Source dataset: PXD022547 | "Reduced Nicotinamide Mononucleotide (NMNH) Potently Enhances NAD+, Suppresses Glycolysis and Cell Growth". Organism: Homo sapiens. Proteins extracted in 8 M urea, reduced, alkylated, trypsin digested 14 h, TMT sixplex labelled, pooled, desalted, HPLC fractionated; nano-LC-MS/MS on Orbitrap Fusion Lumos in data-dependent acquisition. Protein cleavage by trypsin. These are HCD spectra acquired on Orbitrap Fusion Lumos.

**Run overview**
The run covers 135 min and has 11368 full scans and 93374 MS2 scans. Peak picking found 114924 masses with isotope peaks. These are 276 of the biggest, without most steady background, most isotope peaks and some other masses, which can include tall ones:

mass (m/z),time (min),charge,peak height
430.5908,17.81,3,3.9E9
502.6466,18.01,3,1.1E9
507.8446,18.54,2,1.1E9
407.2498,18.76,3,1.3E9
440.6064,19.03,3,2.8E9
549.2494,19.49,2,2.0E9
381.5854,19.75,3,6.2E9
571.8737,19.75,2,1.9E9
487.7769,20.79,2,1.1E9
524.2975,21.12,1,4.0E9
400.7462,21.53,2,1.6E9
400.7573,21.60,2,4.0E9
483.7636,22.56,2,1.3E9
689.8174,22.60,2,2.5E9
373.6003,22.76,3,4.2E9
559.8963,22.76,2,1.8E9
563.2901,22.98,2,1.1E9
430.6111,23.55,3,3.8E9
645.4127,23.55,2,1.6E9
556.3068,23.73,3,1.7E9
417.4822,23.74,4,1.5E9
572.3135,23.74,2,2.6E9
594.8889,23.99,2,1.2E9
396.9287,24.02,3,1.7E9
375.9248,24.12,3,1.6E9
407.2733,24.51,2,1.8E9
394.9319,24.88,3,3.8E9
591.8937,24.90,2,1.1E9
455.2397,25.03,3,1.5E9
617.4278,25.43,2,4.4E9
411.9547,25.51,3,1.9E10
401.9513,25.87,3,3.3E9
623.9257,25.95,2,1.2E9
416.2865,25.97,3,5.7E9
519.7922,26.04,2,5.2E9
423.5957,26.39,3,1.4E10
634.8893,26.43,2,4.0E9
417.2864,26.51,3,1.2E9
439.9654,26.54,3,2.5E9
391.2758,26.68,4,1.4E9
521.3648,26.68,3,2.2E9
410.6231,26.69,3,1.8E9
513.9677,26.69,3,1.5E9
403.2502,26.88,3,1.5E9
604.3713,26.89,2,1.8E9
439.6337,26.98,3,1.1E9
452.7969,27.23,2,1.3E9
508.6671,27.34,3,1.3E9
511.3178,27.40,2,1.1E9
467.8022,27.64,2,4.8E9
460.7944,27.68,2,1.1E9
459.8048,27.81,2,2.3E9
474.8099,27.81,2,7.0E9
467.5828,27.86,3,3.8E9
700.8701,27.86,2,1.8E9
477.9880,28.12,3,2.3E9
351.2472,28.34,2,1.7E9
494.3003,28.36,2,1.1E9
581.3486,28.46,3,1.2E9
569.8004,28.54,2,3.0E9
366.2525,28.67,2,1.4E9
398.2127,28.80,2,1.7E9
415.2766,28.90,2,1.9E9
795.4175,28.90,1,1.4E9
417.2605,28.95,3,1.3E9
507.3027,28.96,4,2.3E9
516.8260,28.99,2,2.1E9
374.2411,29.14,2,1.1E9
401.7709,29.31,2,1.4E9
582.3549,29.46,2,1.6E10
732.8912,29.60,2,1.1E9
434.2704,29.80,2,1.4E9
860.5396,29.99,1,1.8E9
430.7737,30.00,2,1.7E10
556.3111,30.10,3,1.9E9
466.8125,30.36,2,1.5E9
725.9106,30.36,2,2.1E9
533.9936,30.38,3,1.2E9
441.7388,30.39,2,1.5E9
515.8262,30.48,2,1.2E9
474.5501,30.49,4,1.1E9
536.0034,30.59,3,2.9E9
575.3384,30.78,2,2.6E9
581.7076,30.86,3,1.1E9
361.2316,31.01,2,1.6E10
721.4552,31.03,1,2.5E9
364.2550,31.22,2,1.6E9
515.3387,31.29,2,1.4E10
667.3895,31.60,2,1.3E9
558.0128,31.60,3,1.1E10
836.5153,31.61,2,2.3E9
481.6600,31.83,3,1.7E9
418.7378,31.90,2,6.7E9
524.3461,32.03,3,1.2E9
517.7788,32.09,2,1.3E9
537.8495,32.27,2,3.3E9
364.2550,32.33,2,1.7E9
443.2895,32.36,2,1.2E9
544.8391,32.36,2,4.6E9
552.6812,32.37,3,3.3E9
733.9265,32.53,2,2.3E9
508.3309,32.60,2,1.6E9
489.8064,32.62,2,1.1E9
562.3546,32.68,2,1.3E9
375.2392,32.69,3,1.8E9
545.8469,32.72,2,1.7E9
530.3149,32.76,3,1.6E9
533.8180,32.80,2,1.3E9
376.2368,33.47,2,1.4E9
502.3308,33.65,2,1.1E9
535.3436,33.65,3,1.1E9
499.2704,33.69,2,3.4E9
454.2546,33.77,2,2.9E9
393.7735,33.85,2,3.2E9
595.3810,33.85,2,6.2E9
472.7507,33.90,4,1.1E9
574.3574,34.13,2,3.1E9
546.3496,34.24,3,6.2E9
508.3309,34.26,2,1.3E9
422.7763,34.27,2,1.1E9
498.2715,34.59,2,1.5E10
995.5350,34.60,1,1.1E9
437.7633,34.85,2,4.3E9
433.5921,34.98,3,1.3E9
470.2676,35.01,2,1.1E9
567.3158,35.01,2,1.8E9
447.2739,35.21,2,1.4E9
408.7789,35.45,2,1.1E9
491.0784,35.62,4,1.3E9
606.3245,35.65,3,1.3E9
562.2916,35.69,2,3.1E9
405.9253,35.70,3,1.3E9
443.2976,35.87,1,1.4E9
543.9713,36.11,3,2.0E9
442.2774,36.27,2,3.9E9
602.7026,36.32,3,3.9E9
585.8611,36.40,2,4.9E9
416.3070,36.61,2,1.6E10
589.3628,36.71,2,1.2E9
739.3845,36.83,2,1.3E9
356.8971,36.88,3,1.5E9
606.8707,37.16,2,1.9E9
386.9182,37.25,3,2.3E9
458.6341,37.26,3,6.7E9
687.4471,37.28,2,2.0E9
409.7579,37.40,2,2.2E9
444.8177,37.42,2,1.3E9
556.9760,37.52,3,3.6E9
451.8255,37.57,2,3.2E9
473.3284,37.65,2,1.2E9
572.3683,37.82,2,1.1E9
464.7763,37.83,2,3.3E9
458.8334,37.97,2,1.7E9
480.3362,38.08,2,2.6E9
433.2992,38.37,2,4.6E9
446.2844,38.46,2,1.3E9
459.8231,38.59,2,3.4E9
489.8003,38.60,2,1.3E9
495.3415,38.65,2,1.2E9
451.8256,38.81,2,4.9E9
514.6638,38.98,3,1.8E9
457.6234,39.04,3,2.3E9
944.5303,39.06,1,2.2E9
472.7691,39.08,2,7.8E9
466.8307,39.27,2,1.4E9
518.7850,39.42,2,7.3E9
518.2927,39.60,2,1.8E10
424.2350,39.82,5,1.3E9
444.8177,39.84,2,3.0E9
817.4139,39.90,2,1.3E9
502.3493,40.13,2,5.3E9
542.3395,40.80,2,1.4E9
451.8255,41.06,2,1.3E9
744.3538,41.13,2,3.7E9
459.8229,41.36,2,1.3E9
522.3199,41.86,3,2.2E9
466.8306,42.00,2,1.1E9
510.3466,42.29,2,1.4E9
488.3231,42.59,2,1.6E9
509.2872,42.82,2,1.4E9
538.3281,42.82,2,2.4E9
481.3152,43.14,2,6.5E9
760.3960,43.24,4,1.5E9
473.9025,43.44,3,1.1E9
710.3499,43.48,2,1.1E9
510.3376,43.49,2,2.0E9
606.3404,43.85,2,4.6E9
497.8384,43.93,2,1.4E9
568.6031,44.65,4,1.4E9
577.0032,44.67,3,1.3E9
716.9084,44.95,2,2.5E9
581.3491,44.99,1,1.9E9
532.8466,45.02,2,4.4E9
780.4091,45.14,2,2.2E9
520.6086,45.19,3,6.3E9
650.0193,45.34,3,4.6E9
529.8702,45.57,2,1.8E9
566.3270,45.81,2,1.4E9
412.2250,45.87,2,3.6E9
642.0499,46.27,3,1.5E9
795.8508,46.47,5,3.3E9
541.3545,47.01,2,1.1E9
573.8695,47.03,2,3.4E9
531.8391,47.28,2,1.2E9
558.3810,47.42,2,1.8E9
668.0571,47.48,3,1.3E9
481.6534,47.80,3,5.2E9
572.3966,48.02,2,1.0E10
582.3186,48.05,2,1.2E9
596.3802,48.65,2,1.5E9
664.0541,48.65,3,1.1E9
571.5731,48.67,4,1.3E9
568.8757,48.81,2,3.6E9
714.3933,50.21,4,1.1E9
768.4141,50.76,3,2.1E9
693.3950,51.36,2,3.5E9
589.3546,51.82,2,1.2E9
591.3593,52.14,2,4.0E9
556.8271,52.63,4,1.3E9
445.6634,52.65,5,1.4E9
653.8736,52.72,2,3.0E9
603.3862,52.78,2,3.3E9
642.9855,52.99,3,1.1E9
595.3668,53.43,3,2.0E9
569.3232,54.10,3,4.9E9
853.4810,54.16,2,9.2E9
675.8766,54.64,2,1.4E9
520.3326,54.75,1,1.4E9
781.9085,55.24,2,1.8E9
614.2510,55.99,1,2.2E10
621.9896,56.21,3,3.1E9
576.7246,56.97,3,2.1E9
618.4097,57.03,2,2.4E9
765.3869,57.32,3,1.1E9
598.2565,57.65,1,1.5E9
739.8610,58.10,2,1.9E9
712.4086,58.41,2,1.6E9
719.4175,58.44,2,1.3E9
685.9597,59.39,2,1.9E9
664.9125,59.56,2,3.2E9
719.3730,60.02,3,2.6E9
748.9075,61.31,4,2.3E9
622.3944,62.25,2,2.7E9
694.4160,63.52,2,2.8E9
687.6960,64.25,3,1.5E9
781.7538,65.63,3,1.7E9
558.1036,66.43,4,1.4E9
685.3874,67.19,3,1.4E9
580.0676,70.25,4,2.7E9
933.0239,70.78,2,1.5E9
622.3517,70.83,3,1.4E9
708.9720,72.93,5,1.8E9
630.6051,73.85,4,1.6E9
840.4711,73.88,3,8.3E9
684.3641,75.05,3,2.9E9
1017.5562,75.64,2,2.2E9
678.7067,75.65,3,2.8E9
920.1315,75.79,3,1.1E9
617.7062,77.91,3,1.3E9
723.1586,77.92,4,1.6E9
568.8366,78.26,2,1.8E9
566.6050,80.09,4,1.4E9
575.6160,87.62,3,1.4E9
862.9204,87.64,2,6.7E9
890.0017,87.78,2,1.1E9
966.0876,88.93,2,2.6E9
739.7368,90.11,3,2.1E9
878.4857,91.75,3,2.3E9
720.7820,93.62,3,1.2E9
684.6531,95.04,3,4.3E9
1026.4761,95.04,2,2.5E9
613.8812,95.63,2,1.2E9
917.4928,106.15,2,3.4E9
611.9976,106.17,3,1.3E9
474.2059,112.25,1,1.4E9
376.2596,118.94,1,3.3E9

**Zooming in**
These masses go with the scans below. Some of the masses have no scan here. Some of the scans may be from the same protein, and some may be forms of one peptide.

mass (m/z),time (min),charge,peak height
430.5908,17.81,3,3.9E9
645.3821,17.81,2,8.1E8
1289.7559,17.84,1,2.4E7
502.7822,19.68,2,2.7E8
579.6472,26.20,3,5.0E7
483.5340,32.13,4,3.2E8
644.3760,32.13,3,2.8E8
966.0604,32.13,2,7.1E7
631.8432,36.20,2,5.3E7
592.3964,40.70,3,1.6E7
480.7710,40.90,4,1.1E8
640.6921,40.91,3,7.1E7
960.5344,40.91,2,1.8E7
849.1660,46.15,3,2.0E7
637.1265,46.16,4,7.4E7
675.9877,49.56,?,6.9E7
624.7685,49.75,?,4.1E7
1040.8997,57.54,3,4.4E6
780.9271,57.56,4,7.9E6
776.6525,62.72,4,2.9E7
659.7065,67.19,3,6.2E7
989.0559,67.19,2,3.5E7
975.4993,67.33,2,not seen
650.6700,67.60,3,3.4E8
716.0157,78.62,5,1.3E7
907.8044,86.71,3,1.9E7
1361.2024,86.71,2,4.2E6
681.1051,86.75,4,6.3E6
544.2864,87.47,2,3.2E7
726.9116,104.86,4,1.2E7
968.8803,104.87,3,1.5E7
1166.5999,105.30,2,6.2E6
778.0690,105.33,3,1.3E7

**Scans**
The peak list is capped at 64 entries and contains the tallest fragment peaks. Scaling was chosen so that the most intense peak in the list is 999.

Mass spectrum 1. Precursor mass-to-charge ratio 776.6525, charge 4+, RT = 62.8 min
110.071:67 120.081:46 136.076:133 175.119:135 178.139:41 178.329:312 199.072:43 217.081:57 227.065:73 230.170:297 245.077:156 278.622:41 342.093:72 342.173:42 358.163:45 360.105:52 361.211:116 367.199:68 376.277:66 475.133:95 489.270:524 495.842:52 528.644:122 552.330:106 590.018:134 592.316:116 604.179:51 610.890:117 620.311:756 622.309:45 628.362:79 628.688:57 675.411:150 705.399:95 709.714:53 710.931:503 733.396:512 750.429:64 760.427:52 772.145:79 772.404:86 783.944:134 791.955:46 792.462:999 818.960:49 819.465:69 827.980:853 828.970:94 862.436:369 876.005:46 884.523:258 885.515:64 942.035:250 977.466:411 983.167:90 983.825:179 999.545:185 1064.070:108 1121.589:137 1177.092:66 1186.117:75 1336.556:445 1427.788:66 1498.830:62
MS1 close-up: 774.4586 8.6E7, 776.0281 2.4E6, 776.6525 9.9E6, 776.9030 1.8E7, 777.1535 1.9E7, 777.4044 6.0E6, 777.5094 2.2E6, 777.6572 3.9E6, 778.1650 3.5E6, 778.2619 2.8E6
Annotated peaks: {"y9 2+": 792.462, "y10 2+": 827.980, "b3": 620.311, "b2": 489.270, "b4": 733.396, "y8 2+": 710.931, "b9": 1336.556, "b6": 977.466, "b5": 862.436, "tag ion": 230.170, "y11 2+": 884.523, "y12 2+": 942.035, "y13 2+": 999.545, "ED internal": 245.077, "y7 2+": 675.411, "y15 2+": 1121.589, "y1": 175.119, "y9-NH3 2+": 783.944, "y11 3+": 590.018, "Imm-Y": 136.076, "y9 3+": 528.644, "y6 2+": 610.890, "a3": 592.316, "b1": 361.211, "y14 2+": 1064.070, "a4": 705.399, "DEDD internal": 475.133, "p-NH3 4+": 772.404, "y12 3+": 628.362, "p-H2O 4+": 772.145, "y16 2+": 1186.117, "ED-H2O internal": 227.065, "DED-H2O internal": 342.093, "y10-NH3 2+": 819.465, "y16-H2O 2+": 1177.092, "ED-CO internal": 217.081, "y14 3+": 709.714, "y4 2+": 495.842, "DED internal": 360.105, "y11-NH3 2+": 876.005, "LED internal": 358.163}
Likeliest peptide: [+229.1629]-MQMLEDEDDLAYAETEK[+229.1629]K[+229.1629]TR
Match confidence: firm

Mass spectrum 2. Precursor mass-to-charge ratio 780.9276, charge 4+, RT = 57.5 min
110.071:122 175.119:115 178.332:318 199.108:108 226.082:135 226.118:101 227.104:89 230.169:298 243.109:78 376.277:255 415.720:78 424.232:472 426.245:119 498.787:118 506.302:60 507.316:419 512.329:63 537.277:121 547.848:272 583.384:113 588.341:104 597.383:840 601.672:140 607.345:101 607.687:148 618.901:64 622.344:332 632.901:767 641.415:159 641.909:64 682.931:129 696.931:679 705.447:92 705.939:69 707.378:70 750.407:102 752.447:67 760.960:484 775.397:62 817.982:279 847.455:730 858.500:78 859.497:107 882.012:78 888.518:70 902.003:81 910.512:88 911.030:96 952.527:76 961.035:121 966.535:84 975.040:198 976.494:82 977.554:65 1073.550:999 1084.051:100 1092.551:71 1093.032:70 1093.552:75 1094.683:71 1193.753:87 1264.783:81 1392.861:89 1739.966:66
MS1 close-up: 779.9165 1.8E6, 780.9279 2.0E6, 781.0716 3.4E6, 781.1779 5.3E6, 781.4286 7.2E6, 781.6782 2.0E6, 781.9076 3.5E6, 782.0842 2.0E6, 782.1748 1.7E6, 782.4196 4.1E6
Annotated peaks: {"y7": 1073.550, "b9 2+": 597.383, "b10 2+": 632.901, "y5": 847.455, "b11 2+": 696.931, "b12 2+": 760.960, "y5 2+": 424.232, "y2": 507.316, "y3": 622.344, "tag ion": 230.169, "b13 2+": 817.982, "b8 2+": 547.848, "y1": 376.277, "b16 2+": 975.040, "y7 2+": 537.277, "PE-CO internal": 199.108, "y4": 750.407, "PQ internal": 226.118, "b11": 1392.861, "PE internal": 227.104, "b15 2+": 910.512, "b9": 1193.753, "b16-NH3 2+": 966.535, "y6": 976.494, "b15-NH3 2+": 902.003, "b10": 1264.783, "QN internal": 243.109, "y5-NH3 2+": 415.720, "b14 2+": 882.012, "b8": 1094.683, "b12-NH3 2+": 752.447, "b7 2+": 512.329}
Likeliest peptide: [+229.1629]-VLRPQVTAVAQQNQGEVPEPQDMK[+229.1629]
Match confidence: firm

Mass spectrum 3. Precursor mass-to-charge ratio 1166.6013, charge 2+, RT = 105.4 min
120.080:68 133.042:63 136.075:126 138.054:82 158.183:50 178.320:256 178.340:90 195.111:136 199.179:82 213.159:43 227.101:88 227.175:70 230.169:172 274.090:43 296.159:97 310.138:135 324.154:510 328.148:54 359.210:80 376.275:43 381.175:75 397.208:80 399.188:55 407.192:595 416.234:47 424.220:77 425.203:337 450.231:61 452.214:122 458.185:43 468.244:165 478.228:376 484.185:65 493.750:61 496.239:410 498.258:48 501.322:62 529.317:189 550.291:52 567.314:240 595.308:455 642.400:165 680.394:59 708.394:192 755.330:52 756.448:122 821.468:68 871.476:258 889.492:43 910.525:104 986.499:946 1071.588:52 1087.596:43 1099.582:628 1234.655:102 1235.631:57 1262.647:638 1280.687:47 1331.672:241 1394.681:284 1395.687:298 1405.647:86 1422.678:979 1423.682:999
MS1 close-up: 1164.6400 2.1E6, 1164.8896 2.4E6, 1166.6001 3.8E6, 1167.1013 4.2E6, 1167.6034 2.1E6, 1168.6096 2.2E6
Annotated peaks: {"b10 isotope": 1423.682, "b10": 1422.678, "b7": 986.499, "b9": 1262.647, "b8": 1099.582, "PPE internal": 324.154, "PPETAV internal": 595.308, "PPETA internal": 496.239, "PPET internal": 425.203, "a10 isotope": 1395.687, "a10": 1394.681, "b6": 871.476, "b3": 529.317, "tag ion": 230.169, "b4": 642.400, "PET-H2O internal": 310.138, "Imm-Y": 136.075, "b5": 756.448, "y9": 910.525, "a9": 1234.655, "b10-NH3": 1405.647, "b1": 359.210, "C[+57.0215]PPE internal": 484.185, "Imm-C(cam)": 133.042, "a3": 501.322, "PETA internal": 399.188, "PET internal": 328.148, "a8": 1071.588, "PETAV internal": 498.258, "b2": 416.234, "LNDD internal": 458.185}
Likeliest peptide: [+229.1629]-EGILNDDIYC[+57.0215]PPETAVLLA
Match confidence: firm

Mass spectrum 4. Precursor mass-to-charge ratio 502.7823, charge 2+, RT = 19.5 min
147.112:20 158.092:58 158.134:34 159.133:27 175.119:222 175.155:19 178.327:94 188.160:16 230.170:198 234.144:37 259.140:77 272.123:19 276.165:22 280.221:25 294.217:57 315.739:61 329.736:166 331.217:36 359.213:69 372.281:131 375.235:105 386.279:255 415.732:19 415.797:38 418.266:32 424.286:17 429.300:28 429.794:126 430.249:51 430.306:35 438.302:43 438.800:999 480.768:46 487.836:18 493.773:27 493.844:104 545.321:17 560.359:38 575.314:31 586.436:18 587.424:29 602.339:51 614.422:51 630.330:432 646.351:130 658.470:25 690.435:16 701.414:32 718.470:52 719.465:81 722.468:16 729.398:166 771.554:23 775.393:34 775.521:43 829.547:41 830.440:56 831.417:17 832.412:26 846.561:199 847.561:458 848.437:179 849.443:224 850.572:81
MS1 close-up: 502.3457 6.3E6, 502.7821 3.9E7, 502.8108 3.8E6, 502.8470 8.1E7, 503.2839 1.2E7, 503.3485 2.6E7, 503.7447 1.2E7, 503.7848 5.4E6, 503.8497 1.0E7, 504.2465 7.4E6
Annotated peaks: {"b4": 630.330, "y1": 175.119, "tag ion": 230.170, "b5": 729.398, "y6": 646.351, "y3": 375.235, "y2-NH3": 259.140, "b1": 359.213, "y1-NH3": 158.092, "b6": 830.440, "b2": 430.249, "a1": 331.217, "y5": 575.314, "p-H2O 2+": 493.773, "y2": 276.165, "AAE internal": 272.123}
Likeliest peptide: [+229.1629]-EAAEVTR
Match confidence: good

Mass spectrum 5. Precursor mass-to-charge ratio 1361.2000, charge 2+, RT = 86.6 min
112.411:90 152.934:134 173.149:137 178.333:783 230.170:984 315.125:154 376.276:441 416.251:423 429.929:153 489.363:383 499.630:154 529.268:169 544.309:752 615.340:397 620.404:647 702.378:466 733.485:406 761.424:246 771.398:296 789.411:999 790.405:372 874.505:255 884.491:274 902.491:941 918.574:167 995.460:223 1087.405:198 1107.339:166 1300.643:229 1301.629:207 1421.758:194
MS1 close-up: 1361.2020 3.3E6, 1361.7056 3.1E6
Annotated peaks: {"b5": 789.411, "tag ion": 230.170, "b6": 902.491, "b2": 544.309, "y3": 620.404, "b4": 702.378, "y1": 376.276, "b1": 416.251, "y4": 733.485, "b3": 615.340, "y2": 489.363, "b5-H2O": 771.398, "b6-H2O": 884.491, "a6": 874.505, "b10": 1300.643, "y10": 1421.758, "y6": 918.574}
Likeliest peptide: [+229.1629]-WQASSLPADDLC[+57.0215]TENAIMLK[+229.1629]
Match confidence: firm

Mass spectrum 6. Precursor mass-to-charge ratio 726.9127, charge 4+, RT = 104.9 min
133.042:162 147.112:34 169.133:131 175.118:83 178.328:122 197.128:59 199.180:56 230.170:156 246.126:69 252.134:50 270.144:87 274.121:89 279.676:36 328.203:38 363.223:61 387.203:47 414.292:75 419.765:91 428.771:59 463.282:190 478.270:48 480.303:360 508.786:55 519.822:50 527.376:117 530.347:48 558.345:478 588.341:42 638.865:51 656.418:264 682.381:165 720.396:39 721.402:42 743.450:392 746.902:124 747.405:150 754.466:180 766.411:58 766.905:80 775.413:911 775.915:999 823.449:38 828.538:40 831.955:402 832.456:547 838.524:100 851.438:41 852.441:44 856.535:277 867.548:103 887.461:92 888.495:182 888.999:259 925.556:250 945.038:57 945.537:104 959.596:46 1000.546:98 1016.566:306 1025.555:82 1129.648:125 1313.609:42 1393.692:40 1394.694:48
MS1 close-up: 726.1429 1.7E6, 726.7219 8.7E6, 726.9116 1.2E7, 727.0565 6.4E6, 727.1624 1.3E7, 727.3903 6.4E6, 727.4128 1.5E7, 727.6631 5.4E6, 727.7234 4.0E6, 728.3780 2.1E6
Annotated peaks: {"y11 2+ isotope": 775.915, "y11 2+": 775.413, "y12 2+ isotope": 832.456, "y12 2+": 831.955, "b5": 743.450, "y5 2+": 480.303, "b7": 1016.566, "b6": 856.535, "b4": 656.418, "y13 2+ isotope": 888.999, "y13 2+": 888.495, "y9 2+": 682.381, "Imm-C(cam)": 133.042, "tag ion": 230.170, "y10 2+ isotope": 747.405, "b8": 1129.648, "y10 2+": 746.902, "b3": 527.376, "y14 2+ isotope": 945.537, "b6-H2O": 838.524, "IC[+57.0215] internal": 274.121, "y1": 175.118, "y11-NH3 2+": 766.905, "b2": 414.292, "IC[+57.0215]-CO internal": 246.126, "y11-H2O 2+": 766.411, "y14 2+": 945.038, "y8 2+": 638.865, "IC[+57.0215]L internal": 387.203, "y5": 959.596, "y16 3+": 721.402, "y7 2+": 588.341, "a6": 828.538, "y12-NH3 2+": 823.449}
Likeliest peptide: [+229.1629]-LALESIC[+57.0215]LLLGESTTDWK[+229.1629]QIR
Match confidence: firm

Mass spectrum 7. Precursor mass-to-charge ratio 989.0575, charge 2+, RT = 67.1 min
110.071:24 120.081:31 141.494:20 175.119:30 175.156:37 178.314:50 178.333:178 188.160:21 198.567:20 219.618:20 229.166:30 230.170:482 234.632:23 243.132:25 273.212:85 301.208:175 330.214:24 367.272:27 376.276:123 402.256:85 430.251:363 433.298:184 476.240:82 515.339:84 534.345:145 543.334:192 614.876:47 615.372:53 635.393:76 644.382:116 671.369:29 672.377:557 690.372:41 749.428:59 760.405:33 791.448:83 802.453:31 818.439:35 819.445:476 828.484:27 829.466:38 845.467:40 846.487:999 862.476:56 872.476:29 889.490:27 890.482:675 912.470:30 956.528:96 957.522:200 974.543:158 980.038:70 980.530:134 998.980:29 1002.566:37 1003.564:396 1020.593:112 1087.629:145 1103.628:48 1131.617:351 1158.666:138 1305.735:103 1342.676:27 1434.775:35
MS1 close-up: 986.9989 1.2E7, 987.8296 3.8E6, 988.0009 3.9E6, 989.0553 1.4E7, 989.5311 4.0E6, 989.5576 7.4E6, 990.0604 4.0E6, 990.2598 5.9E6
Annotated peaks: {"y6": 846.487, "b6": 890.482, "b4": 672.377, "tag ion": 230.170, "b5": 819.445, "b7": 1003.564, "b2": 430.251, "b8": 1131.617, "y7-NH3": 957.522, "b3": 543.334, "y2": 433.298, "b1": 301.208, "y7": 974.543, "y3": 534.345, "y8": 1087.629, "y9": 1158.666, "y1": 376.276, "a4": 644.382, "y10": 1305.735, "y7-H2O": 956.528, "a1": 273.212, "a2": 402.256, "a3": 515.339, "a5": 791.448, "y4": 635.393, "y5": 749.428, "a8": 1103.628, "y6-NH3": 829.466, "y11": 1434.775, "Imm-F": 120.081, "b6-H2O": 872.476, "y6-H2O": 828.484, "EL internal": 243.132}
Likeliest peptide: [+229.1629]-AELEFAIQPNTTGK[+229.1629]
Match confidence: firm

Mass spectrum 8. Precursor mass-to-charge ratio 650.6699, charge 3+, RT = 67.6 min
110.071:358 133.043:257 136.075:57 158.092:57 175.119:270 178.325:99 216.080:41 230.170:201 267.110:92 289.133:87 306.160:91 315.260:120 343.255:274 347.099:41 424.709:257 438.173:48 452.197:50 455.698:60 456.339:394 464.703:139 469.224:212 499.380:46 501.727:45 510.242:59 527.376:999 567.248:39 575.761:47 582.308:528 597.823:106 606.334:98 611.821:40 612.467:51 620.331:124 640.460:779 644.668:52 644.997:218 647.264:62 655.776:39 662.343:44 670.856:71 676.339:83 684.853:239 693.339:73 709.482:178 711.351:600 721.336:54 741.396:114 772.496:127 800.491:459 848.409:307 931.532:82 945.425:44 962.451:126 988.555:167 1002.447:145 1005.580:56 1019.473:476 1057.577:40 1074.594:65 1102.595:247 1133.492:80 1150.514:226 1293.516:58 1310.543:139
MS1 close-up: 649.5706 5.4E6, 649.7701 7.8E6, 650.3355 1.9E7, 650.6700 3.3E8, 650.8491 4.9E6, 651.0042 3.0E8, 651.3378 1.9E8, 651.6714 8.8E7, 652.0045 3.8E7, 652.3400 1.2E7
Annotated peaks: {"b3": 527.376, "b4": 640.460, "y5": 711.351, "y4": 582.308, "y8": 1019.473, "b5": 800.491, "b2": 456.339, "Imm-H": 110.071, "y6": 848.409, "b1": 343.255, "y1": 175.119, "Imm-C(cam)": 133.043, "y6 2+": 424.709, "b8": 1102.595, "b10 2+": 684.853, "y9": 1150.514, "p-NH3 3+": 644.997, "y3": 469.224, "tag ion": 230.170, "b7": 988.555, "y8-NH3": 1002.447, "y10": 1310.543, "a5": 772.496, "y7": 962.451, "b9 2+": 620.331, "a1": 315.260, "b11 2+": 741.396, "HE internal": 267.110, "y2": 306.160, "y2-NH3": 289.133, "b10-NH3 2+": 676.339, "b6": 931.532, "y9-NH3": 1133.492, "y5-H2O": 693.339, "a8": 1074.594, "y10-NH3 2+": 647.264, "y8 2+": 510.242, "y10-NH3": 1293.516, "Imm-Y": 136.075, "y1-NH3": 158.092, "p-H2O 3+": 644.668, "a4": 612.467, "y3-NH3": 452.197, "GNHE internal": 438.173, "y9 2+": 575.761, "a3": 499.380, "y8-NH3 2+": 501.727, "y7-NH3": 945.425, "b9-NH3 2+": 611.821, "y10 2+": 655.776, "y9-NH3 2+": 567.248}
Likeliest peptide: [+229.1629]-ILALC[+57.0215]MGNHELYMR
Match confidence: firm

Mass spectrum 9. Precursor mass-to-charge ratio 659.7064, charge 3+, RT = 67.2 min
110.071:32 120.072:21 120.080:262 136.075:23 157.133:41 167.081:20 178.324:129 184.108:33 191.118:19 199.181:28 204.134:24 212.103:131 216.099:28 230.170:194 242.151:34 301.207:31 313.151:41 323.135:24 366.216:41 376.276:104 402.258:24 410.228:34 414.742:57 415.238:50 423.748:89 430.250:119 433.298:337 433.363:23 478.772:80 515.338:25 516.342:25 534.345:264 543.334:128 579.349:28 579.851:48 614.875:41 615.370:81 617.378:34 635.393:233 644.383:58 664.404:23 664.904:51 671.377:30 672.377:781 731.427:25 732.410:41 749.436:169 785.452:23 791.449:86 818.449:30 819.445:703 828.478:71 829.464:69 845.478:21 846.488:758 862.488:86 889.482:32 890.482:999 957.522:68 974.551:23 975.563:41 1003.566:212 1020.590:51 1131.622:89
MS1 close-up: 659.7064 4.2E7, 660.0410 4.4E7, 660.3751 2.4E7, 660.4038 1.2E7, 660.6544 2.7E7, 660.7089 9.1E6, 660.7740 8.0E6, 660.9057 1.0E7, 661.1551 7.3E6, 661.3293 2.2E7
The same neutral mass as scan 7, at another charge and at about the same time. Recurring here: that scan's b8, y1, y2, y3, y4, y5, y6 and y7.
Annotated peaks: {"b6": 890.482, "b4": 672.377, "y6": 846.488, "b5": 819.445, "y2": 433.298, "y3": 534.345, "Imm-F": 120.080, "y4": 635.393, "b7": 1003.566, "tag ion": 230.170, "y5": 749.436, "PN internal": 212.103, "b3": 543.334, "b2": 430.250, "y1": 376.276, "b8": 1131.622, "y6 2+": 423.748, "a5": 791.449, "a6": 862.488, "y7-H2O 2+": 478.772, "y6-H2O": 828.478, "y6-NH3": 829.464, "y7-NH3": 957.522, "a4": 644.383, "y6-H2O 2+": 414.742, "y6-NH3 2+": 415.238, "y5-NH3": 732.410, "PNT internal": 313.151, "y5-H2O 2+": 366.216, "y4-H2O": 617.378, "IQ internal": 242.151, "PN-CO internal": 184.108, "b1": 301.207, "NT internal": 216.099, "a3": 515.338, "y5-H2O": 731.427, "a2": 402.258, "y7": 974.551}
Likeliest peptide: [+229.1629]-AELEFAIQPNTTGK[+229.1629]
Match confidence: firm

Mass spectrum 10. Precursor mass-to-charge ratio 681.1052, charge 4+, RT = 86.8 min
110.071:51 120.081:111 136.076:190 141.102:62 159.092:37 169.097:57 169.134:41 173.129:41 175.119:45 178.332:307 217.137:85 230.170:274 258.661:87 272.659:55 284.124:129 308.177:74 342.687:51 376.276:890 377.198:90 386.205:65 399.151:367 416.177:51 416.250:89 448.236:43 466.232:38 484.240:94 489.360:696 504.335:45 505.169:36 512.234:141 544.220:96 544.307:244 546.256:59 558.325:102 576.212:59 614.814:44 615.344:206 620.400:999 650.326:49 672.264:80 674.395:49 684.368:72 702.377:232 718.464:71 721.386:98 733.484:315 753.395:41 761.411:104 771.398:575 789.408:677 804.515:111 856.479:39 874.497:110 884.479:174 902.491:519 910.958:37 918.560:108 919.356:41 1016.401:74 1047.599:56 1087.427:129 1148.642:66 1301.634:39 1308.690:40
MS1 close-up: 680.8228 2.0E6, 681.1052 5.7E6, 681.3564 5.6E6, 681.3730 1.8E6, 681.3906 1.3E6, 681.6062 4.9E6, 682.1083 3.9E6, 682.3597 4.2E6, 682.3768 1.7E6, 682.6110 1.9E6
The same neutral mass as scan 5, in a different charge state and at about the same time. The peaks in common include that scan's b4, b5, b6, y1, y2, y3, y4 and y6.
Annotated peaks: {"y3": 620.400, "y1": 376.276, "y2": 489.360, "b5": 789.408, "b5-H2O": 771.398, "b6": 902.491, "PADD internal": 399.151, "y4": 733.484, "tag ion": 230.170, "b2": 544.307, "b4": 702.377, "b3": 615.344, "b6-H2O": 884.479, "PADDL internal": 512.234, "PAD internal": 284.124, "y5": 804.515, "a6": 874.497, "y6": 918.560, "a5": 761.411, "b1": 416.250, "PADDLC[+57.0215] internal": 672.264, "b4-H2O": 684.368, "y8": 1148.642, "PA-CO internal": 141.102, "PA internal": 169.097, "y7": 1047.599, "TENA internal": 416.177, "y9": 1308.690, "Imm-W": 159.092, "C[+57.0215]TEN internal": 505.169}
Likeliest peptide: [+229.1629]-WQASSLPADDLC[+57.0215]TENAIMLK[+229.1629]
Match confidence: firm

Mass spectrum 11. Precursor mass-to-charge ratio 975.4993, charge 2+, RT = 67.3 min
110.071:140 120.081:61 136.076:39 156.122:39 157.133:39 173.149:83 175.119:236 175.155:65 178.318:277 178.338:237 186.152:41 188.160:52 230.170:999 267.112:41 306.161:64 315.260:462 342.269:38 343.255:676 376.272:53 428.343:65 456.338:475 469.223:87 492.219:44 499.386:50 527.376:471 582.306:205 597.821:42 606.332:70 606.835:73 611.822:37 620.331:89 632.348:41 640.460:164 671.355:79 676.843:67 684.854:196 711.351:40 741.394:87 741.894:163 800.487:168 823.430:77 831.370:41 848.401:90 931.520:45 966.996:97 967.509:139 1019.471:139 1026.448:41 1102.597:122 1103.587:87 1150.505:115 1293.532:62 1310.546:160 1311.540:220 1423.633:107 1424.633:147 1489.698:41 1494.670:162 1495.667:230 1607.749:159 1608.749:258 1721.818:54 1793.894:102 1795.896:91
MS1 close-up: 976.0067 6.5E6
Same neutral mass as scan 8, in a different charge state and at about the same time. The peaks in common include scan 8's y2, y3, y4, y5, y6, y8, y9 and y10.
Annotated peaks: {"tag ion": 230.170, "b1": 343.255, "b2": 456.338, "b3": 527.376, "a1": 315.260, "y13 isotope": 1608.749, "y1": 175.119, "y12 isotope": 1495.667, "y10 isotope": 1311.540, "y4": 582.306, "b10 2+": 684.854, "b5": 800.487, "b4": 640.460, "y12": 1494.670, "y10": 1310.546, "y13": 1607.749, "y11 isotope": 1424.633, "Imm-H": 110.071, "y8": 1019.471, "b8": 1102.597, "y9": 1150.505, "y11": 1423.633, "p-NH3 2+": 966.996, "y6": 848.401, "b9 2+": 620.331, "b11 2+": 741.394, "y3": 469.223, "a2": 428.343, "y2": 306.161, "y10-NH3": 1293.532, "a3": 499.386, "b6": 931.520, "y6-NH3": 831.370, "y5": 711.351, "Imm-Y": 136.076, "b9-NH3 2+": 611.822}
Likeliest peptide: [+229.1629]-ILALC[+57.0215]MGNHELYMR
Match confidence: firm

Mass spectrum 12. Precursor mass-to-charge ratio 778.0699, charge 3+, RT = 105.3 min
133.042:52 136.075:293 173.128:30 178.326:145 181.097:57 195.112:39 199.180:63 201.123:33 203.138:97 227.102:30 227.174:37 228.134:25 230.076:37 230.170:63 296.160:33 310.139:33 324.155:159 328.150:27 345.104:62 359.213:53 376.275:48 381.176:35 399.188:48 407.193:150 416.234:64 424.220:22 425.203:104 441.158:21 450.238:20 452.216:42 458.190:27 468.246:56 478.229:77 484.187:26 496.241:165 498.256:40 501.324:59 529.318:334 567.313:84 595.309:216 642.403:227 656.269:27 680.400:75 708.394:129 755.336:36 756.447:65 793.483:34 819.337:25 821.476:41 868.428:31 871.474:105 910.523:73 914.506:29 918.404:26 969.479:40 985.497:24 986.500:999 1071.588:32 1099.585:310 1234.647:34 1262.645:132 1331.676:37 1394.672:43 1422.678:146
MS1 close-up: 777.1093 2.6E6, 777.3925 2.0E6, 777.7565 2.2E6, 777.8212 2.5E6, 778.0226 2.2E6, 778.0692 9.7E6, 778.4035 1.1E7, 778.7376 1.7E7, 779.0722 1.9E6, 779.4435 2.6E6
Same neutral mass as scan 3, in a different charge state and at about the same time. The peaks in common include that scan's b4, b5, b6, b7, b8, b9, b10 and y9.
Annotated peaks: {"b7": 986.500, "b3": 529.318, "b8": 1099.585, "Imm-Y": 136.075, "b4": 642.403, "PPETAV internal": 595.309, "PPETA internal": 496.241, "PPE internal": 324.155, "b10": 1422.678, "b9": 1262.645, "b6": 871.474, "PPET internal": 425.203, "y2": 203.138, "y9": 910.523, "b5": 756.447, "b2": 416.234, "IL-CO internal": 199.180, "tag ion": 230.170, "NDD internal": 345.104, "a3": 501.324, "b1": 359.213, "Imm-C(cam)": 133.042, "PETA internal": 399.188, "b7-NH3": 969.479, "PETAV internal": 498.256, "PP internal": 195.112, "IL internal": 227.174, "ND internal": 230.076, "a9": 1234.647, "PET-H2O internal": 310.139, "a8": 1071.588, "PE internal": 227.102, "LNDD internal": 458.190, "PET internal": 328.150, "C[+57.0215]PPE internal": 484.187, "LN internal": 228.134}
Likeliest peptide: [+229.1629]-EGILNDDIYC[+57.0215]PPETAVLLA
Match confidence: firm

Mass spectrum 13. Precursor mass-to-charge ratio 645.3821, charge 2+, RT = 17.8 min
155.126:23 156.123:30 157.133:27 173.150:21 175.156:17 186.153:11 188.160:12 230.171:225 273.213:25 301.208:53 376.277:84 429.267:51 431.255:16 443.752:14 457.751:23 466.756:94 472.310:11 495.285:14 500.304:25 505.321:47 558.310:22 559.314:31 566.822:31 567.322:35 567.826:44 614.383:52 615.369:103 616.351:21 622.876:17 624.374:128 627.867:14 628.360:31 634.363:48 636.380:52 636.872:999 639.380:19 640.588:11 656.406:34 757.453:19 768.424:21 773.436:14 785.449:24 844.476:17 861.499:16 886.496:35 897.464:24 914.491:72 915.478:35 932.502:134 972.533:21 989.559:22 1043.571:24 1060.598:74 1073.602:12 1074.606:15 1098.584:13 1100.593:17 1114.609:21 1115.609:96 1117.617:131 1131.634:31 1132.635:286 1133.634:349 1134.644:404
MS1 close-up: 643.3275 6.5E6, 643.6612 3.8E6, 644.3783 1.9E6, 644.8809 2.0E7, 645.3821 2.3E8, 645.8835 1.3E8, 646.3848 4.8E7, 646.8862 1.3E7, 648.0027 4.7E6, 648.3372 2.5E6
Annotated peaks: {"p-NH3 2+": 636.872, "tag ion": 230.171, "y1": 376.277, "b6": 914.491, "b1": 301.208, "p-H2O 2+": 636.380, "b2": 429.267, "y3": 634.363, "y2": 505.321, "a6": 886.496, "b4": 656.406, "b3": 500.304, "a1": 273.213, "b6-NH3": 897.464, "b5": 785.449, "b6 2+": 457.751, "y6": 989.559, "b5-NH3": 768.424, "y3-H2O": 616.351, "y6-NH3": 972.533, "b4-NH3": 639.380, "a5": 757.453, "y5-NH3": 844.476, "y5 2+": 431.255, "y5": 861.499, "y6 2+": 495.285, "y4-NH3": 773.436, "a3": 472.310}
Likeliest peptide: [+229.1629]-AQAREEK[+229.1629]
Match confidence: firm

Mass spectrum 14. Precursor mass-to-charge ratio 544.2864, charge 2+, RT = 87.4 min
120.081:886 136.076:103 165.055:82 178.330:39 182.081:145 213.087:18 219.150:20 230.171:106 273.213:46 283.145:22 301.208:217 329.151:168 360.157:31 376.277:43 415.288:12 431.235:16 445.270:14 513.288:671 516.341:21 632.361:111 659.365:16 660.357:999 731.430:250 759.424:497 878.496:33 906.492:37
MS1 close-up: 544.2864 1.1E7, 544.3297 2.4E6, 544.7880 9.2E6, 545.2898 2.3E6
Annotated peaks: {"b4": 660.357, "Imm-F": 120.081, "b3": 513.288, "b5": 759.424, "a5": 731.430, "b1": 301.208, "y2": 329.151, "y1": 182.081, "a4": 632.361, "tag ion": 230.171, "Imm-Y": 136.076, "a1": 273.213, "b6": 906.492, "a6": 878.496, "PDF internal": 360.157, "PD internal": 213.087}
Likeliest peptide: [+229.1629]-APDFVFY
Match confidence: firm

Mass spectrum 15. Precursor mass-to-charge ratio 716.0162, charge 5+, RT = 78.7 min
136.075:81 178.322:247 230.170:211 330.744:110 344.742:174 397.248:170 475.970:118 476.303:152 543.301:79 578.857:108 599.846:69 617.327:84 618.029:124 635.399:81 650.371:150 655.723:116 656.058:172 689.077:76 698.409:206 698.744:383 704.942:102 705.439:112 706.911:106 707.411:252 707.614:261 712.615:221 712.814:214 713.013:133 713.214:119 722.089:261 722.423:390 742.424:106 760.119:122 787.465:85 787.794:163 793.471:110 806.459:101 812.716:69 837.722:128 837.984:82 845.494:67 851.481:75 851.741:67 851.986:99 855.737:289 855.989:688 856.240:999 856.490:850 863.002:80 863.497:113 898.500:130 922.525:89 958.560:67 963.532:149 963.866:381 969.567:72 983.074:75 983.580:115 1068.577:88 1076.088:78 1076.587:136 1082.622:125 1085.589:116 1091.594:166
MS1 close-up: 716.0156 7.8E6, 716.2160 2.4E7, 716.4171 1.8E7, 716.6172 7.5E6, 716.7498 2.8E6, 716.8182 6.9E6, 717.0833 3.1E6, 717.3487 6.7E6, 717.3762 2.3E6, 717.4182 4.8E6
Annotated peaks: {"b16 3+ isotope": 722.423, "b15 3+ isotope": 698.744, "y24 3+ isotope": 963.866, "b16 3+": 722.089, "p-NH3 5+": 712.615, "p-NH3 5+ isotope": 712.814, "tag ion": 230.170, "b15 3+": 698.409, "b2 2+": 344.742, "b14 3+ isotope": 656.058, "y5 2+": 397.248, "b9 3+ isotope": 476.303, "y9 2+": 650.371, "y24 3+": 963.532, "y17 2+ isotope": 1076.587, "p-NH3 5+ 2nd isotope": 713.013, "b16 2+": 1082.622, "b13 3+": 618.029, "p-NH3 5+ 3rd isotope": 713.214, "b9 3+": 475.970, "b14 3+": 655.723, "y7": 1085.589, "b14 2+ isotope": 983.580, "y13 2+ isotope": 863.497, "b9-NH3 2+ isotope": 705.439, "b18 3+": 793.471, "b7 2+": 578.857, "y11 2+": 742.424, "y10 2+": 706.911, "b9-NH3 2+": 704.942, "y12 2+": 806.459, "y6": 922.525, "y7-NH3": 1068.577, "Imm-Y": 136.075, "b8 2+": 635.399, "y13 2+": 863.002, "y7 2+": 543.301, "y17 2+": 1076.088, "b14 2+": 983.074, "y8 2+": 599.846}
Likeliest peptide: [+229.1629]-TK[+229.1629]PVTGNLRPEEALQALTIYEGK[+229.1629]FGR
Match confidence: firm

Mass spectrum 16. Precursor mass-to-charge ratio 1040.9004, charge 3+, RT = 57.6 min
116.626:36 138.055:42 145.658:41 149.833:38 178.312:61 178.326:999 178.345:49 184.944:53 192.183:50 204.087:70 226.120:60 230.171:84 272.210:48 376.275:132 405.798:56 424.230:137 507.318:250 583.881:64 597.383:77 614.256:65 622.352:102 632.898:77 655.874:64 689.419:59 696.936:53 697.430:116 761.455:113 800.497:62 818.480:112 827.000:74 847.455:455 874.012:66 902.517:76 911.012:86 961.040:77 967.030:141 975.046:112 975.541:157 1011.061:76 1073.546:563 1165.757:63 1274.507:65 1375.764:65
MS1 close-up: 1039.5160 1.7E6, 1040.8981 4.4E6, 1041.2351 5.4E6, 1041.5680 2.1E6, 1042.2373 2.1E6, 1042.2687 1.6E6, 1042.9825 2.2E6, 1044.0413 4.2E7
Same neutral mass as scan 2, in a different charge state and at about the same time. The peaks in common include that scan's b11 2+, b16 2+, y1, y2, y3, y5, y5 2+ and y7.
Annotated peaks: {"y7": 1073.546, "y5": 847.455, "y2": 507.318, "b16 2+ isotope": 975.541, "y5 2+": 424.230, "y1": 376.275, "b16 2+": 975.046, "y3": 622.352, "tag ion": 230.171, "b9 2+": 597.383, "b10 2+": 632.898, "b11 2+": 696.936}
Likeliest peptide: [+229.1629]-VLRPQVTAVAQQNQGEVPEPQDMK[+229.1629]
Match confidence: good

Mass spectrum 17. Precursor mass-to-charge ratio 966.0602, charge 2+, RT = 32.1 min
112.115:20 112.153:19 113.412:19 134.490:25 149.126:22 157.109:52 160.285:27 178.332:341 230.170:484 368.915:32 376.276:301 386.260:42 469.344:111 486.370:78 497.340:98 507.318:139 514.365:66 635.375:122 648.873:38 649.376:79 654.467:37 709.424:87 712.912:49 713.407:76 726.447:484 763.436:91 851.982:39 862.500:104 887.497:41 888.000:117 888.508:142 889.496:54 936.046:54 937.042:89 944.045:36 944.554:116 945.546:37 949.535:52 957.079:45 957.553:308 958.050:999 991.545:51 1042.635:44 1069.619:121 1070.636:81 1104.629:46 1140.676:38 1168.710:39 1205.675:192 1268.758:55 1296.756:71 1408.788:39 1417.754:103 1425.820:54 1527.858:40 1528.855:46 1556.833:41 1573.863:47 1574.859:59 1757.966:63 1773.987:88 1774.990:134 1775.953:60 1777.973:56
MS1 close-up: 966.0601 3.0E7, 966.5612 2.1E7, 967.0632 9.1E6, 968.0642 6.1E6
Annotated peaks: {"b4": 726.447, "tag ion": 230.170, "p-NH3 2+": 957.553, "y1": 376.276, "y8": 1205.675, "y11 2+ isotope": 888.508, "y2": 507.318, "y11": 1774.990, "y3": 635.375, "b7": 1069.619, "y11 2+": 888.000, "y5": 862.500, "y10": 1417.754, "b2-NH3": 497.340, "y4": 763.436, "b4-NH3": 709.424, "a2": 486.370, "b10 2+ isotope": 713.407, "b9": 1296.756, "b2": 514.365, "y11-NH3": 1757.966, "a9": 1268.758, "y6": 991.545, "b10 2+": 712.912, "y7": 1104.629, "b9 2+": 648.873}
Likeliest peptide: RK[+229.1629]PDTIEVQQMK[+229.1629]
Match confidence: firm

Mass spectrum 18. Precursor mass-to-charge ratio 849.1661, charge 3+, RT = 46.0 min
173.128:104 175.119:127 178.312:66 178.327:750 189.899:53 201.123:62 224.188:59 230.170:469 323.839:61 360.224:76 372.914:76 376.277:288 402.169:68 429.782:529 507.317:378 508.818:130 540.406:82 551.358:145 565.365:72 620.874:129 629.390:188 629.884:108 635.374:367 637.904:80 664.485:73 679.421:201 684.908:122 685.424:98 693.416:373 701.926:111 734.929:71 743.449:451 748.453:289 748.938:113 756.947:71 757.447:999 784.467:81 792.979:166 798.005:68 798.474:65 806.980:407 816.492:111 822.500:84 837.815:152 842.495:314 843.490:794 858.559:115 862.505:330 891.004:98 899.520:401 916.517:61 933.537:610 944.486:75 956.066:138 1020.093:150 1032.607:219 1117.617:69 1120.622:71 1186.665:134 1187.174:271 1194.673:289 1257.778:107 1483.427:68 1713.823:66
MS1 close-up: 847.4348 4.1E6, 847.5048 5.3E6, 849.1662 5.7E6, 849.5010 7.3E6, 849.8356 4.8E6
Annotated peaks: {"b9 2+": 757.447, "p-NH3 3+": 843.490, "y6": 933.537, "b3 2+": 429.782, "tag ion": 230.170, "b10 2+": 806.980, "b12 2+": 899.520, "y2": 507.317, "b8 2+": 693.416, "y3": 635.374, "y5": 862.505, "b11 2+": 842.495, "y4": 748.453, "y1": 376.277, "y7": 1032.607, "b7 2+": 629.390, "b14 2+": 1020.093, "b13 2+": 956.066, "b5 2+": 508.818, "b7-NH3 2+": 620.874, "b8-NH3 2+": 684.908, "b3": 858.559, "b9-NH3 2+": 748.938, "b7": 1257.778, "b12-NH3 2+": 891.004, "b6 2+": 565.365, "b10-NH3 2+": 798.474, "y6-NH3": 916.517}
Likeliest peptide: [+229.1629]-RK[+229.1629]DSAIQQQVANLQMK[+229.1629]
Match confidence: firm

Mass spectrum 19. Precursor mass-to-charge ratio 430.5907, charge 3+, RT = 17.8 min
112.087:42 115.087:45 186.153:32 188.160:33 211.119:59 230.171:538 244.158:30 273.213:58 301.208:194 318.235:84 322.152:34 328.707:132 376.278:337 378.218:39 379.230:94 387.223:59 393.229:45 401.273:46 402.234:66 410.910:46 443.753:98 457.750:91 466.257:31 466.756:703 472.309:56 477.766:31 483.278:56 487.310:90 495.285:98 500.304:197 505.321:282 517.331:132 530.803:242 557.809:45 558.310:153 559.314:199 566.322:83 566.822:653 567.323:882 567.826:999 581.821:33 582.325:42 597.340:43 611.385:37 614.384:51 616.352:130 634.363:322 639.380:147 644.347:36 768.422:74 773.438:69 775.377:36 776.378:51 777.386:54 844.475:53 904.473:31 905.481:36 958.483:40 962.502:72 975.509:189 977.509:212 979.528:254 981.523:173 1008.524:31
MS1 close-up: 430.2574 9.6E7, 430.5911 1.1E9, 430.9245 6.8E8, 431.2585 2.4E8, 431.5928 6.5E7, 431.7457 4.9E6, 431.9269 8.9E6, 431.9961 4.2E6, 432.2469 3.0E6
The same neutral mass as scan 13, at another charge and at about the same time. The peaks in common include scan 13's b1, b3, b6 2+, y1, y2, y3 and y6 2+.
Annotated peaks: {"tag ion": 230.171, "y1": 376.278, "y3": 634.363, "y2": 505.321, "b3": 500.304, "b1": 301.208, "b4-NH3": 639.380, "b4 2+": 328.707, "y3-H2O": 616.352, "y6 2+": 495.285, "b6 2+": 457.750, "y2-H2O": 487.310, "b5-NH3": 768.422, "y4-NH3": 773.438, "y4-NH3 2+": 387.223, "a1": 273.213, "b3-NH3": 483.278, "a3": 472.309, "y5-NH3": 844.475, "a2": 401.273, "b5 2+": 393.229, "Imm-R-NH3": 112.087, "y2-H2O 2+": 244.158}
Likeliest peptide: [+229.1629]-AQAREEK[+229.1629]
Match confidence: firm

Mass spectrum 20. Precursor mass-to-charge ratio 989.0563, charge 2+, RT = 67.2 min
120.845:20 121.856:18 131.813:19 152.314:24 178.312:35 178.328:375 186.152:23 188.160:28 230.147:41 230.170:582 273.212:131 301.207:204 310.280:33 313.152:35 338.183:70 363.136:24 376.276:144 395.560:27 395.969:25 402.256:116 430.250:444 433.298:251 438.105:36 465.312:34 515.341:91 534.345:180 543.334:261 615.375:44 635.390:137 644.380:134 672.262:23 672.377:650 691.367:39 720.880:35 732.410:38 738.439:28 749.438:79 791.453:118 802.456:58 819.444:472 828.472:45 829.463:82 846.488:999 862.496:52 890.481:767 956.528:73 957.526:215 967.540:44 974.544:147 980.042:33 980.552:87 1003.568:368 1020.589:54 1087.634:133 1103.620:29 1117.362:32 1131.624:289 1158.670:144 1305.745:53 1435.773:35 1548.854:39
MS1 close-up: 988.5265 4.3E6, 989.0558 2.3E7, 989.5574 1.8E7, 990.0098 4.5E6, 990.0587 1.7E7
The same neutral mass as scan 9, in a different charge state and at about the same time. The peaks in common include that scan's b8, y1, y2, y3, y4, y5, y6 and y7.
Annotated peaks: {"y6": 846.488, "b6": 890.481, "b4": 672.377, "tag ion": 230.170, "b5": 819.444, "b2": 430.250, "b7": 1003.568, "b8": 1131.624, "b3": 543.334, "y2": 433.298, "y7-NH3": 957.526, "b1": 301.207, "y3": 534.345, "y7": 974.544, "y1": 376.276, "y9": 1158.670, "y4": 635.390, "a4": 644.380, "y8": 1087.634, "a1": 273.212, "a5": 791.453, "a2": 402.256, "a3": 515.341, "p-NH3 2+": 980.552, "y6-NH3": 829.463, "y5": 749.438, "y7-H2O": 956.528, "y10": 1305.745, "y6-H2O": 828.472, "y5-NH3": 732.410, "PNT internal": 313.152}
Likeliest peptide: [+229.1629]-AELEFAIQPNTTGK[+229.1629]
Match confidence: firm

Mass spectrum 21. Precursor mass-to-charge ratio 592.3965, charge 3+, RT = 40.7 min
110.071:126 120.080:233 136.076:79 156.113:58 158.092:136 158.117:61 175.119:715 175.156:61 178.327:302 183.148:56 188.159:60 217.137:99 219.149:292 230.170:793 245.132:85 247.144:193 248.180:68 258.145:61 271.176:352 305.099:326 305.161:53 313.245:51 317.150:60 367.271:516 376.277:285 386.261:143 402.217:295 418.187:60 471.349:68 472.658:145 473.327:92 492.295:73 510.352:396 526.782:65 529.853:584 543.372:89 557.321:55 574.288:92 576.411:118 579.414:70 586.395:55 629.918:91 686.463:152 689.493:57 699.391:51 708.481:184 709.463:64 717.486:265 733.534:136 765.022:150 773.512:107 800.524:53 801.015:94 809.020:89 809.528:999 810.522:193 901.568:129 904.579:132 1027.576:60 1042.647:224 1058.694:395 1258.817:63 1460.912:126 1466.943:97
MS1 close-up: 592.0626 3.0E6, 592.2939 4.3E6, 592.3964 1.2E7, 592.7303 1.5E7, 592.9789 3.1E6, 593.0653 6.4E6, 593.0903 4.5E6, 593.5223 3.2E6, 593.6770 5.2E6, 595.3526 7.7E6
Annotated peaks: {"tag ion": 230.170, "y5 2+": 529.853, "y2 2+": 367.271, "y7 3+": 510.352, "y5": 1058.694, "a2": 219.149, "y1": 376.277, "b4": 717.486, "Imm-F": 120.080, "b7": 1042.647, "b2": 247.144, "y6 2+": 708.481, "y7 2+": 765.022, "y6 3+": 472.658, "y2": 733.534, "y8 3+": 543.372, "a4": 689.493, "p-H2O 3+": 586.395}
Likeliest peptide: FVIK[+229.1629]PIDK[+229.1629]K[+229.1629]
Match confidence: firm

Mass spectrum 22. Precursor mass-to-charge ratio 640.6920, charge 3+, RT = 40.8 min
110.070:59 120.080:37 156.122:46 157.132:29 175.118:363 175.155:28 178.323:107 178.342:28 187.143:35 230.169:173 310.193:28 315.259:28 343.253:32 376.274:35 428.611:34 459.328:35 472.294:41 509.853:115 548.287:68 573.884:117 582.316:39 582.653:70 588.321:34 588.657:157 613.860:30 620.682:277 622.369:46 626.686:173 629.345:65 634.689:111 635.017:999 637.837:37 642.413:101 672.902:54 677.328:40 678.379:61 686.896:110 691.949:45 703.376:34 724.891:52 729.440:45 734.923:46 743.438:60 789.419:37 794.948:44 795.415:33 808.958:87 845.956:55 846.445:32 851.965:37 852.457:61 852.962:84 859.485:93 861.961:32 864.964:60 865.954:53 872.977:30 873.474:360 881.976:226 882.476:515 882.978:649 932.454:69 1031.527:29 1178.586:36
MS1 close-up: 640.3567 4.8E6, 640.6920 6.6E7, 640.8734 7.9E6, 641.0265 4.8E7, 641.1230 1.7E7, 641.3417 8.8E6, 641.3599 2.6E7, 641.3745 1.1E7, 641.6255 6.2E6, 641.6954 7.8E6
Annotated peaks: {"p-NH3 3+": 635.017, "y1": 175.118, "b10 2+": 873.474, "tag ion": 230.169, "p-H2O 3+": 634.689, "b7 2+": 686.896, "b9 2+": 808.958, "y4": 548.287, "b7-NH3 2+": 678.379, "b8 2+": 743.438, "b10-NH3 2+": 864.964, "y9 2+": 724.891, "b8-NH3 2+": 734.923, "b6 2+": 622.369, "b2": 472.294, "y5": 677.328, "y7 2+": 582.316, "y8-H2O 2+": 637.837, "y10 2+": 789.419, "b1": 343.253, "b6-NH3 2+": 613.860, "a1": 315.259}
Likeliest peptide: [+229.1629]-IEREK[+229.1629]EELMER
Match confidence: firm

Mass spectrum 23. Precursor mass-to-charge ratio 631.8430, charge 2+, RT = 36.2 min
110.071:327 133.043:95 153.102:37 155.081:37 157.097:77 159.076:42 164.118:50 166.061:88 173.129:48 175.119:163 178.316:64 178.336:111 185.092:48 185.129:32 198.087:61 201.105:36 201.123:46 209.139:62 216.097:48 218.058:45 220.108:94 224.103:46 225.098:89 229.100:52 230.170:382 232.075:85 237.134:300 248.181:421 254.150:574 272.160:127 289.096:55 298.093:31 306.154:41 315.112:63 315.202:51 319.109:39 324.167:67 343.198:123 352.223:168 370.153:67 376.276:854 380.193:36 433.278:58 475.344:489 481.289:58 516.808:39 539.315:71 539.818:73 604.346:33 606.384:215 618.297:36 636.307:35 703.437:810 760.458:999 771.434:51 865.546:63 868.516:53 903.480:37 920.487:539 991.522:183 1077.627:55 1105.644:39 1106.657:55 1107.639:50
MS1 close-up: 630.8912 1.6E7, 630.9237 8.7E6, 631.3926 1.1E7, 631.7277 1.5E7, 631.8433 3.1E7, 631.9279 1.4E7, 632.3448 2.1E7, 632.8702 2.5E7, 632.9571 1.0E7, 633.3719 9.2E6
Annotated peaks: {"y5": 760.458, "y1": 376.276, "y4": 703.437, "b3-H2O": 254.150, "y6": 920.487, "y2": 475.344, "tag ion": 230.170, "y3": 606.384, "y7": 991.522, "b3": 272.160, "b4": 343.198, "Imm-C(cam)": 133.043, "AC[+57.0215] internal": 232.075, "C[+57.0215]GP internal": 315.112, "AC[+57.0215]G internal": 289.096, "PM internal": 229.100, "a4": 315.202, "SL-CO internal": 173.129, "SL internal": 201.123, "C[+57.0215]G internal": 218.058, "b2": 159.076, "GP internal": 155.081, "PM-CO internal": 201.105, "LA internal": 185.129}
Likeliest peptide: ASLAC[+57.0215]GPMVK[+229.1629]
Match confidence: firm

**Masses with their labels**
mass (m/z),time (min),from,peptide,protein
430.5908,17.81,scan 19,[+229.1629]-AQAREEK[+229.1629],MSN (or a close relative)
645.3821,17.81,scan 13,[+229.1629]-AQAREEK[+229.1629],MSN (or a close relative)
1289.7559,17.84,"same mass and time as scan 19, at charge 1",[+229.1629]-AQAREEK[+229.1629],MSN (or a close relative)
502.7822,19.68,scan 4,[+229.1629]-EAAEVTR,DYNC1H1
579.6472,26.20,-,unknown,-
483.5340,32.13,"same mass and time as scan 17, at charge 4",RK[+229.1629]PDTIEVQQMK[+229.1629],MSN (or a close relative)
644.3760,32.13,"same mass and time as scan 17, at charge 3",RK[+229.1629]PDTIEVQQMK[+229.1629],MSN (or a close relative)
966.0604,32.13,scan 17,RK[+229.1629]PDTIEVQQMK[+229.1629],MSN (or a close relative)
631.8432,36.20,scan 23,ASLAC[+57.0215]GPMVK[+229.1629],DYNC1H1
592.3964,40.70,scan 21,FVIK[+229.1629]PIDK[+229.1629]K[+229.1629],MSN (or a close relative)
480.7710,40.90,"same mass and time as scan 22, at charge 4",[+229.1629]-IEREK[+229.1629]EELMER,MSN (or a close relative)
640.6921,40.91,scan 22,[+229.1629]-IEREK[+229.1629]EELMER,MSN (or a close relative)
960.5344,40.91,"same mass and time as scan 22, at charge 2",[+229.1629]-IEREK[+229.1629]EELMER,MSN (or a close relative)
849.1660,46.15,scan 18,[+229.1629]-RK[+229.1629]DSAIQQQVANLQMK[+229.1629],DYNC1H1
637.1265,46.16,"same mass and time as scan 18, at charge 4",[+229.1629]-RK[+229.1629]DSAIQQQVANLQMK[+229.1629],DYNC1H1
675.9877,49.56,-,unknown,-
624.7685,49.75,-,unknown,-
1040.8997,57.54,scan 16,[+229.1629]-VLRPQVTAVAQQNQGEVPEPQDMK[+229.1629],DYNC1H1
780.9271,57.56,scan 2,[+229.1629]-VLRPQVTAVAQQNQGEVPEPQDMK[+229.1629],DYNC1H1
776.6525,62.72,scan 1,[+229.1629]-MQMLEDEDDLAYAETEK[+229.1629]K[+229.1629]TR,DYNC1H1
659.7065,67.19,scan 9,[+229.1629]-AELEFAIQPNTTGK[+229.1629],MSN (or a close relative)
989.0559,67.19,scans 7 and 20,[+229.1629]-AELEFAIQPNTTGK[+229.1629],MSN (or a close relative)
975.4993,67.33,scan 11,[+229.1629]-ILALC[+57.0215]MGNHELYMR,MSN (or a close relative)
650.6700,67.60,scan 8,[+229.1629]-ILALC[+57.0215]MGNHELYMR,MSN (or a close relative)
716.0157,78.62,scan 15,[+229.1629]-TK[+229.1629]PVTGNLRPEEALQALTIYEGK[+229.1629]FGR,DYNC1H1
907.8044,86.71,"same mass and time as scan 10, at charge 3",[+229.1629]-WQASSLPADDLC[+57.0215]TENAIMLK[+229.1629],DYNC1H1
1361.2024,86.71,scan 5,[+229.1629]-WQASSLPADDLC[+57.0215]TENAIMLK[+229.1629],DYNC1H1
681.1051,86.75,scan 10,[+229.1629]-WQASSLPADDLC[+57.0215]TENAIMLK[+229.1629],DYNC1H1
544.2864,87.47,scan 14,[+229.1629]-APDFVFY,MSN (or a close relative)
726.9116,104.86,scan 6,[+229.1629]-LALESIC[+57.0215]LLLGESTTDWK[+229.1629]QIR,DYNC1H1
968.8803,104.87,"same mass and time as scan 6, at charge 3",[+229.1629]-LALESIC[+57.0215]LLLGESTTDWK[+229.1629]QIR,DYNC1H1
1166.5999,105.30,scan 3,[+229.1629]-EGILNDDIYC[+57.0215]PPETAVLLA,MSN
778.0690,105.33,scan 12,[+229.1629]-EGILNDDIYC[+57.0215]PPETAVLLA,MSN

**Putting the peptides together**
- Scans 1, 2, 4, 5, 6, 10, 15, 16, 18 and 23: 8 peptides of Cytoplasmic dynein 1 heavy chain 1 (DYNC1H1, Q14204). These scans cover residues 483-506, 1227-1242, 1264-1289, 3319-3339, 3385-3394, 3562-3581, 3776-3782 and 4346-4365 of its 4646 residues.
- Scans 3, 7, 8, 9, 11, 12, 13, 14, 17, 19, 20, 21 and 22: 8 peptides of Moesin (MSN, P26038). These scans cover residues 14-27, 108-126, 255-270, 280-293, 295-313 and 340-350 of its 577 residues. 7 of the peptides could also come from a close relative.